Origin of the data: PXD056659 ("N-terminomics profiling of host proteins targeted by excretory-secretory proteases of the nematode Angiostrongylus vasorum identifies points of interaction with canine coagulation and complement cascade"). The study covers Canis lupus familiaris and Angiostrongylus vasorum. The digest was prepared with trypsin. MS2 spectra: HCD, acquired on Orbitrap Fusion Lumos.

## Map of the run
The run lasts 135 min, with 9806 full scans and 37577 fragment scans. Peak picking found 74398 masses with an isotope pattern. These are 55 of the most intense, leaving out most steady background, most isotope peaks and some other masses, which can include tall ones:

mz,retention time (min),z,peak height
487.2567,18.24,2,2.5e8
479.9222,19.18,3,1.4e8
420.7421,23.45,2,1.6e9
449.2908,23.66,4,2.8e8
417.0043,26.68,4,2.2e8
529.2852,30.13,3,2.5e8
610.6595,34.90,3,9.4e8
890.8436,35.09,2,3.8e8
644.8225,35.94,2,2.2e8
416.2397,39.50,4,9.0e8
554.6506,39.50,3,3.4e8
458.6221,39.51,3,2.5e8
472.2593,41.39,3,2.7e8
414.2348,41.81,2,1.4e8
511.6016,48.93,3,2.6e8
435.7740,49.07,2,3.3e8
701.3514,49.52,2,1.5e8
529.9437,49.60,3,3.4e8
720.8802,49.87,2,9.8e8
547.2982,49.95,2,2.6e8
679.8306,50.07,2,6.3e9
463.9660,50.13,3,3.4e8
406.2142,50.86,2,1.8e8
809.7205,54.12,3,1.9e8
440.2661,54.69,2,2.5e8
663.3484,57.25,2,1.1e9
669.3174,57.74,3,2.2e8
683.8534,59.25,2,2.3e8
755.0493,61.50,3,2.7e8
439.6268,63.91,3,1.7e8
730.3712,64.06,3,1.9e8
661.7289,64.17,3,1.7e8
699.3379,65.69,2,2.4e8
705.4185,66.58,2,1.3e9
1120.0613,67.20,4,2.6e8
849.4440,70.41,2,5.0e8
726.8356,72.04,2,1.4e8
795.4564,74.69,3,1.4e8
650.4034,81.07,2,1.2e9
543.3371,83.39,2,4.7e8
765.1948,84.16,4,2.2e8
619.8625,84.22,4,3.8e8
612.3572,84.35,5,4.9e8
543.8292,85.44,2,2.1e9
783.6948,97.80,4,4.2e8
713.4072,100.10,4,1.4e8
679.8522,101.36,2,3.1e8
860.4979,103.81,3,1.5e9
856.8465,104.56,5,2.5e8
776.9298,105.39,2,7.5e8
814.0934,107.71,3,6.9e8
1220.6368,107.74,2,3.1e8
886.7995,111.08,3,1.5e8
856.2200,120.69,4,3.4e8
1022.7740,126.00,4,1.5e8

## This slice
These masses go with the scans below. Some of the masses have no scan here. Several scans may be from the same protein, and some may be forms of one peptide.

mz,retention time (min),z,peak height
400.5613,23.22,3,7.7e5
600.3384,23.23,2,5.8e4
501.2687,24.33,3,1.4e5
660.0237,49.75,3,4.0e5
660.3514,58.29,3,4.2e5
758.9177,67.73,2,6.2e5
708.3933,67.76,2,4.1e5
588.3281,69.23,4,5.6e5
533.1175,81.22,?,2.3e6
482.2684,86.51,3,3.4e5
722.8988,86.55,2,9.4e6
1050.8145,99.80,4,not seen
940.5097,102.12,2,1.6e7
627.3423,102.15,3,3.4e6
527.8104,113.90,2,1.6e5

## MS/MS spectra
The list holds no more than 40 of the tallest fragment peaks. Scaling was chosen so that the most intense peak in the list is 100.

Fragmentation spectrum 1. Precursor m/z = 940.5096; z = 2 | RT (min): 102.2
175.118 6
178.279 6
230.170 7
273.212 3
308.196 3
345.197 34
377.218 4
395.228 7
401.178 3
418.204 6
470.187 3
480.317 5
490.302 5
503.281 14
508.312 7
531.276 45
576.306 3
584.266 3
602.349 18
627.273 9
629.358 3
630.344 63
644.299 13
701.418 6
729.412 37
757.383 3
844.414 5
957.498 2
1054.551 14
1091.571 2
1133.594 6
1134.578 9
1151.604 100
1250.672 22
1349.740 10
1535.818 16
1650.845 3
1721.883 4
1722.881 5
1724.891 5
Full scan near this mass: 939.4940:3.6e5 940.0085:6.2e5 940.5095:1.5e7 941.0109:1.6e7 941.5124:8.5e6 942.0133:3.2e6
Peak labels: {"y1": 175.12, "y3": 418.20, "y5": 644.30, "y6": 757.38, "y7": 844.41, "y8": 957.50, "y9": 1054.55, "y10": 1151.60, "y10^2": 576.31, "y11": 1250.67, "y12": 1349.74, "y13": 1535.82, "b1": 345.20, "b2": 531.28, "b3": 630.34, "b4": 729.41, "y3-NH3": 401.18, "y5-NH3": 627.27, "y10-H2O": 1133.59, "y10-NH3": 1134.58, "a2": 503.28, "a3": 602.35, "a4": 701.42, "internal-PPL": 308.20, "internal-PPLS": 395.23, "internal-PENE": 470.19, "internal-PPLSI": 508.31, "cleaved tag": 230.17}
Possible sequences:
1. [TMT6plex]-DWVVPPLSIPENER (99%)
From: hydroxyisourate hydrolase (LOC489647, A0A8C0MZB2, Canis lupus)

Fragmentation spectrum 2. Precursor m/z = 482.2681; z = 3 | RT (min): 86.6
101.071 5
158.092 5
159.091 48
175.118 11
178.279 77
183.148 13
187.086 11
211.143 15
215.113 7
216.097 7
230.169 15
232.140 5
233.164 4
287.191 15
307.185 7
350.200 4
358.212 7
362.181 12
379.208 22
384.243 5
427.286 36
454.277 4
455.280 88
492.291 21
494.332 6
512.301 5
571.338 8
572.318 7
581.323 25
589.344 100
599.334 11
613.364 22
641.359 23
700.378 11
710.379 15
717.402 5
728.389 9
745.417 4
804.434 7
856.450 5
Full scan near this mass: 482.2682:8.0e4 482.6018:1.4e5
Peak labels: {"y1": 175.12, "y2": 232.14, "y3": 379.21, "y4": 492.29, "y5": 589.34, "y6": 717.40, "y7": 804.43, "b1": 287.19, "b2": 384.24, "b3": 455.28, "b4": 641.36, "b5": 728.39, "b6": 856.45, "y1-NH3": 158.09, "y2-NH3": 215.11, "y3-NH3": 362.18, "y5-NH3": 572.32, "y6-NH3": 700.38, "b5-H2O": 710.38, "a3": 427.29, "a4": 613.36, "internal-PL-CO": 183.15, "internal-PL": 211.14, "internal-SQ": 216.10, "internal-PLF": 358.21, "immonium Q": 101.07, "immonium W": 159.09, "cleaved tag": 230.17}
Possible sequences:
1. [TMT6plex]-GPAWSQPLFGR (99%)
From: Complement C1s subcomponent (MASP2, A0A8C0RNY0, Canis lupus)

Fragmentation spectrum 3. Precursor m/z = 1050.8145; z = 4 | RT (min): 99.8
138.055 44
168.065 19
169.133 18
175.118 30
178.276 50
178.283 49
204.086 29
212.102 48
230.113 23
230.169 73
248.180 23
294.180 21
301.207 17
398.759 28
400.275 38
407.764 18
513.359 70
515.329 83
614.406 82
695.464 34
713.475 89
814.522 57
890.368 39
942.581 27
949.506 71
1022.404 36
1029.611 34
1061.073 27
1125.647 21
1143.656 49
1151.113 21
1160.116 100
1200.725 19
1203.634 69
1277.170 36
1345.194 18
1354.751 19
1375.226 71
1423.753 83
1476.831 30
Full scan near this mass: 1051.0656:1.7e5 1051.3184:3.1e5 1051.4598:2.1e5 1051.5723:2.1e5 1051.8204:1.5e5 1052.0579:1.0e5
Peak labels: {"y1": 175.12, "y5": 515.33, "y9": 1200.73, "y11": 1476.83, "y17^2": 1061.07, "y19^2": 1160.12, "y20^2": 1203.63, "y21^2": 1277.17, "y23^2": 1375.23, "y24^2": 1423.75, "y24^3": 949.51, "b1": 301.21, "b2": 400.28, "b3": 513.36, "b4": 614.41, "b5": 713.48, "b6": 814.52, "b7": 942.58, "b8": 1029.61, "b9": 1143.66, "b11": 1354.75, "y19-H2O^2": 1151.11, "b5-H2O": 695.46, "b9-H2O": 1125.65, "internal-NP": 212.10, "internal-TQ": 230.11, "internal-PPV": 294.18, "cleaved tag": 230.17}
Possible sequences:
1. [TMT6plex]-AVITVTQSNPNPPVFSPTSYTGHVFENK[TMT6plex]VDAGIVR (99%)
From: hydroxyisourate hydrolase (LOC489647, A0A8C0MZB2, Canis lupus)

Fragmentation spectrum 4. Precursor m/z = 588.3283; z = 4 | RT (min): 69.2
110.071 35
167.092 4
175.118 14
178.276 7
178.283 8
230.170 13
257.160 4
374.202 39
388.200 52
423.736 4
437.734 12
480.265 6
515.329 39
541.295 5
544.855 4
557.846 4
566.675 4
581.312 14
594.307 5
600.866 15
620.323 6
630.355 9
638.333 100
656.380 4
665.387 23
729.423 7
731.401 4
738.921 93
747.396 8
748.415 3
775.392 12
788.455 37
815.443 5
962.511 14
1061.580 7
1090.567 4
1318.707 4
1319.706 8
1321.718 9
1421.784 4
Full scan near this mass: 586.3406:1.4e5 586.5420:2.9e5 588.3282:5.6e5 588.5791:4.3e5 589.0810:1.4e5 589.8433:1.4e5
Peak labels: {"y1": 175.12, "y5": 515.33, "y6": 630.36, "y7": 729.42, "y9^2": 600.87, "y10^2": 665.39, "y11^2": 738.92, "y12^2": 788.46, "b2": 480.27, "b3": 581.31, "b4": 638.33, "b5": 775.39, "b5^2": 388.20, "b6^2": 437.73, "b10^3": 541.30, "y2-NH3": 257.16, "y10-H2O^2": 656.38, "b4-H2O": 620.32, "a5": 747.40, "internal-FENK[TMT6plex]": 748.42, "immonium H": 110.07, "cleaved tag": 230.17}
Possible sequences:
1. [TMT6plex]-SYTGHVFENK[TMT6plex]VDAGIVR (99%)
From: hydroxyisourate hydrolase (LOC489647, A0A8C0MZB2, Canis lupus)

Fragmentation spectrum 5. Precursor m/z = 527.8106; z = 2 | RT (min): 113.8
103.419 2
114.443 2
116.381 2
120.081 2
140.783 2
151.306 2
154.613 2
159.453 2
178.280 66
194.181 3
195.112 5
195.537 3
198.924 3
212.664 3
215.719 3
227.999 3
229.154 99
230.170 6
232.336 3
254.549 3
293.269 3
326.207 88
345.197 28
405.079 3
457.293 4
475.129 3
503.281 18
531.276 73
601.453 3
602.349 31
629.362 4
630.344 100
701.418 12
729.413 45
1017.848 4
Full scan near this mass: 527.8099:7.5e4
Compared with scan 1, this peptide measures about 825.40 Da lighter. Shared peaks include that scan's b1, b2, b3 and b4. Shifted by that mass: that scan's y9 to 229.15 (y2 here), y10 to 326.21 (y3 here).
Peak labels: {"y2": 229.15, "y3": 326.21, "b1": 345.20, "b2": 531.28, "b3": 630.34, "b4": 729.41, "a2": 503.28, "a3": 602.35, "a4": 701.42, "internal-PP": 195.11, "cleaved tag": 230.17}
Possible sequences:
1. [TMT6plex]-DWVVPPL (90%)
From: hydroxyisourate hydrolase (LOC489647, A0A8C0MZB2, Canis lupus)

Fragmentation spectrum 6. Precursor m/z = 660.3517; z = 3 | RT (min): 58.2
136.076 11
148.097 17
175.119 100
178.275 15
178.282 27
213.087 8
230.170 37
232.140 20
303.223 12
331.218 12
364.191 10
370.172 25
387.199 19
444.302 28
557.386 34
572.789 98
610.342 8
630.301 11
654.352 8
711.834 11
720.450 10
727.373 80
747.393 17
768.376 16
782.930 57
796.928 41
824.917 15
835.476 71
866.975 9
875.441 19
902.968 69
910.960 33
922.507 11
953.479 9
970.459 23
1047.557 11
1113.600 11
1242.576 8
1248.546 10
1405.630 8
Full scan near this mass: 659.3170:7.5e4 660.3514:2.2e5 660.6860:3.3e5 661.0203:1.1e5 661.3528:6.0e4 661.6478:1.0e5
Peak labels: {"y1": 175.12, "y3": 387.20, "y7": 727.37, "y7^2": 364.19, "y11^2": 572.79, "y12^2": 630.30, "y13^2": 711.83, "y14^2": 768.38, "y15^2": 824.92, "b1": 331.22, "b2": 444.30, "b3": 557.39, "b4": 720.45, "b5": 835.48, "b6": 922.51, "b12^2": 747.39, "b13^2": 796.93, "b15^2": 902.97, "y3-NH3": 370.17, "y9-NH3": 953.48, "y12-NH3": 1242.58, "y13-NH3": 1405.63, "a1": 303.22, "precursor-H2O^3": 654.35, "internal-PD": 213.09, "immonium Y": 136.08, "cleaved tag": 230.17}
Possible sequences:
1. [TMT6plex]-TLIYDSSSRPSGVPDR (99%)
From: a variant or close relative of Ig-like domain-containing protein (A0A8P0TBZ8, Canis lupus)

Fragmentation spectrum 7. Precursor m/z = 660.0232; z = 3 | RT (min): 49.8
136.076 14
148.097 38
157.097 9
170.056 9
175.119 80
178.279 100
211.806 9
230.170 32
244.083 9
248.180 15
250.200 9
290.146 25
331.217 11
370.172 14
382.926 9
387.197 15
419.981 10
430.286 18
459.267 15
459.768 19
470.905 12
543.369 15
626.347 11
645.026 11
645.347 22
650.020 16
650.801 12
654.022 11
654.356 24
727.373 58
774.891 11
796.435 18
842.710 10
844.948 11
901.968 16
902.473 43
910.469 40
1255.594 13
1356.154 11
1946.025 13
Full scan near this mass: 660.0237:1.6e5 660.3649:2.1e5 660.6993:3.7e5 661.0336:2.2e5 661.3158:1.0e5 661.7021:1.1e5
Peak labels: {"y1": 175.12, "y2": 290.15, "y3": 387.20, "y7": 727.37, "y14^2": 774.89, "b1": 331.22, "b2": 430.29, "b3": 543.37, "b9^2": 626.35, "b13^2": 796.44, "b15^2": 902.47, "y3-NH3": 370.17, "y12-NH3": 1255.59, "precursor-H2O^3": 654.02, "internal-GV": 157.10, "immonium Y": 136.08, "cleaved tag": 230.17, "precursor-H2O^3 M+1": 654.36}
Possible sequences:
1. [TMT6plex]-TVIYSTNSRPSGVPDR (90%)
From: Ig-like domain-containing protein (A0A8P0TBZ8, Canis lupus)

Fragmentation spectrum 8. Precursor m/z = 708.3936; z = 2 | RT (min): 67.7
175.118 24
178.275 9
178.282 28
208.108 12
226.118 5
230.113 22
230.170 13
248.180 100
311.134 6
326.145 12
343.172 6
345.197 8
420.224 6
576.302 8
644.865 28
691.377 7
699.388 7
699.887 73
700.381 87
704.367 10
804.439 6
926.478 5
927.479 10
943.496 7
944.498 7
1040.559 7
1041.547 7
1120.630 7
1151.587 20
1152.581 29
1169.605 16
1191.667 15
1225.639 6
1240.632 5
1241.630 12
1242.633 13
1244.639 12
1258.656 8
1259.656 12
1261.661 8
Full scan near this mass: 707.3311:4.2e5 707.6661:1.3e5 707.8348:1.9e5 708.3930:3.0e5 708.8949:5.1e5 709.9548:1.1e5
Peak labels: {"y1": 175.12, "y7": 704.37, "b8": 943.50, "y3-NH3": 343.17, "y10-NH3": 944.50, "y11-H2O": 1040.56, "y11-NH3": 1041.55, "b8-NH3": 926.48, "precursor-H2O^2": 699.39, "precursor-NH3^2": 699.89, "cleaved tag": 230.17}
Possible sequences:
1. [TMT6plex]-QPASVSGSLGQR (75%)
From: Ig-like domain-containing protein (A0A8P0TBZ8, Canis lupus), if the peptide is right

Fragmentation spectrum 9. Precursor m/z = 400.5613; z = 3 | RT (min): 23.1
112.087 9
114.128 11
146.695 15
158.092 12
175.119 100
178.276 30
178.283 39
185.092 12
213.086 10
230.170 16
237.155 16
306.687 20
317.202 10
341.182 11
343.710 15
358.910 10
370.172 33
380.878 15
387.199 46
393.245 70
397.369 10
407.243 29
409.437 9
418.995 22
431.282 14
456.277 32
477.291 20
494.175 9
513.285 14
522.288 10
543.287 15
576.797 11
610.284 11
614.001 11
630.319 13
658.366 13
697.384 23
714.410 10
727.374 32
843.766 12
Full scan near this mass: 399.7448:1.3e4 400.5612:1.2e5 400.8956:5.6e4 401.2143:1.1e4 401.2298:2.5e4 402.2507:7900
Against scan 7, this peptide measures about 778.39 Da lighter. The peaks in common include scan 7's y1, y3 and y7. Shifted by that mass, divided by the ion's charge: scan 7's b9^2 to 237.16 (b2^2 here), b13^2 to 407.24 (b6^2 here), b15^2 to 513.29 (b8^2 here).
Peak labels: {"y1": 175.12, "y3": 387.20, "y5": 543.29, "y6": 630.32, "y7": 727.37, "b1": 317.20, "b2^2": 237.16, "b5": 714.41, "b6^2": 407.24, "b8^2": 513.29, "y1-NH3": 158.09, "y3-NH3": 370.17, "b2-NH3": 456.28, "b5-NH3": 697.38, "internal-PS": 185.09, "internal-PD": 213.09, "internal-PSGV": 341.18, "immonium R-NH3": 112.09, "cleaved tag": 230.17}
Possible sequences:
1. [TMT6plex]-SRPSGVPDR (99%)
From: Ig-like domain-containing protein (A0A8P0TBZ8, Canis lupus)

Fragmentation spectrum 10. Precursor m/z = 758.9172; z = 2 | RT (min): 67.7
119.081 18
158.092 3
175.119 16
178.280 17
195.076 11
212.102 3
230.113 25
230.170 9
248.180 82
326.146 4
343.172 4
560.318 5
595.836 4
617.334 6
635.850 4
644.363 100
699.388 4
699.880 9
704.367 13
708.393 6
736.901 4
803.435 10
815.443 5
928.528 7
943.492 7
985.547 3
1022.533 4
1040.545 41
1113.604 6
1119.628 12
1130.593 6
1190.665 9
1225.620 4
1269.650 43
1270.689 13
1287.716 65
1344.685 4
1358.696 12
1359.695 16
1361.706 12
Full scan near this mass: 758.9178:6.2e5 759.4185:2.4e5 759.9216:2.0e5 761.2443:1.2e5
Peak labels: {"y1": 175.12, "y5": 560.32, "y6": 617.33, "y7": 704.37, "y8": 803.44, "y1-NH3": 158.09, "y3-NH3": 343.17, "y10-H2O": 943.49, "y11-H2O": 1040.55, "cleaved tag": 230.17}
Possible sequences:
1. [TMT6plex]-TQPASVSGSLGQR (90%)
From: Ig-like domain-containing protein (A0A8P0TBZ8, Canis lupus)

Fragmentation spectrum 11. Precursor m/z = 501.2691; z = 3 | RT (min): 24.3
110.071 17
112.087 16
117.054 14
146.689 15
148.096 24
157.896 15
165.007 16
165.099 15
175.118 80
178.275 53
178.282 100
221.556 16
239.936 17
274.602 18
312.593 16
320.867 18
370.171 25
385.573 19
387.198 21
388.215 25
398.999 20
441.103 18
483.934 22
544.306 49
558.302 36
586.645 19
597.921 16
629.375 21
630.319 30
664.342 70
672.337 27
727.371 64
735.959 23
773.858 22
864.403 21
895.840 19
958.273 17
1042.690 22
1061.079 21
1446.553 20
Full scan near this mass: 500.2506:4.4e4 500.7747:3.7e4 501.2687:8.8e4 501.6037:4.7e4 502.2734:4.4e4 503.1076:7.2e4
Relative to scan 9, this peptide measures about 302.12 Da heavier. The peaks in common include scan 9's y1, y3, y6 and y7. Moved by the same mass, divided by the ion's charge: that scan's b2^2 to 388.22 (b5^2 here), b6^2 to 558.30 (b9^2 here), b8^2 to 664.34 (b11^2 here).
Peak labels: {"y1": 175.12, "y3": 387.20, "y6": 630.32, "y7": 727.37, "b5^2": 388.22, "b9^2": 558.30, "b11^2": 664.34, "y3-NH3": 370.17, "immonium R-NH3": 112.09}
Possible sequences:
1. [TMT6plex]-STNSRPSGVPDR (70%)
From: Ig-like domain-containing protein (A0A8P0TBZ8, Canis lupus), if the peptide is right

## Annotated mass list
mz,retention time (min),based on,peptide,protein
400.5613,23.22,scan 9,[TMT6plex]-SRPSGVPDR,Ig-like domain-containing protein (A0A8P0TBZ8)
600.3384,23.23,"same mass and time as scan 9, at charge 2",[TMT6plex]-SRPSGVPDR,Ig-like domain-containing protein (A0A8P0TBZ8)
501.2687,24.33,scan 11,[TMT6plex]-STNSRPSGVPDR (uncertain),"Ig-like domain-containing protein (A0A8P0TBZ8), if the peptide is right"
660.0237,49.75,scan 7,[TMT6plex]-TVIYSTNSRPSGVPDR,Ig-like domain-containing protein (A0A8P0TBZ8)
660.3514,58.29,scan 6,[TMT6plex]-TLIYDSSSRPSGVPDR,a variant or close relative of Ig-like domain-containing protein (A0A8P0TBZ8)
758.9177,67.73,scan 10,[TMT6plex]-TQPASVSGSLGQR,Ig-like domain-containing protein (A0A8P0TBZ8)
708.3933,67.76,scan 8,[TMT6plex]-QPASVSGSLGQR (uncertain),"Ig-like domain-containing protein (A0A8P0TBZ8), if the peptide is right"
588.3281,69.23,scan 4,[TMT6plex]-SYTGHVFENK[TMT6plex]VDAGIVR,hydroxyisourate hydrolase (A0A8C0MZB2)
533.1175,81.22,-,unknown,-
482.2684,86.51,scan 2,[TMT6plex]-GPAWSQPLFGR,MASP2
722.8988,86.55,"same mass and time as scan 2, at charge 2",[TMT6plex]-GPAWSQPLFGR,MASP2
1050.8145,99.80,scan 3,[TMT6plex]-AVITVTQSNPNPPVFSPTSYTGHVFENK[TMT6plex]VDAGIVR,hydroxyisourate hydrolase (A0A8C0MZB2)
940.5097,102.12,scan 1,[TMT6plex]-DWVVPPLSIPENER,hydroxyisourate hydrolase (A0A8C0MZB2)
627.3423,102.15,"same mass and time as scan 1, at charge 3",[TMT6plex]-DWVVPPLSIPENER,hydroxyisourate hydrolase (A0A8C0MZB2)
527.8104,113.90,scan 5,[TMT6plex]-DWVVPPL,hydroxyisourate hydrolase (A0A8C0MZB2)

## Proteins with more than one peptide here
- Scans 1, 3, 4 and 5: 4 peptides of hydroxyisourate hydrolase (LOC489647, A0A8C0MZB2, Canis lupus). These scans cover residues 138-151 and 344-378 of its 770 residues.
- Scans 6, 7, 9 and 10: 4 peptides of Ig-like domain-containing protein (A0A8P0TBZ8, Canis lupus) or of its close relatives. Scans 8 and 11 may belong here too.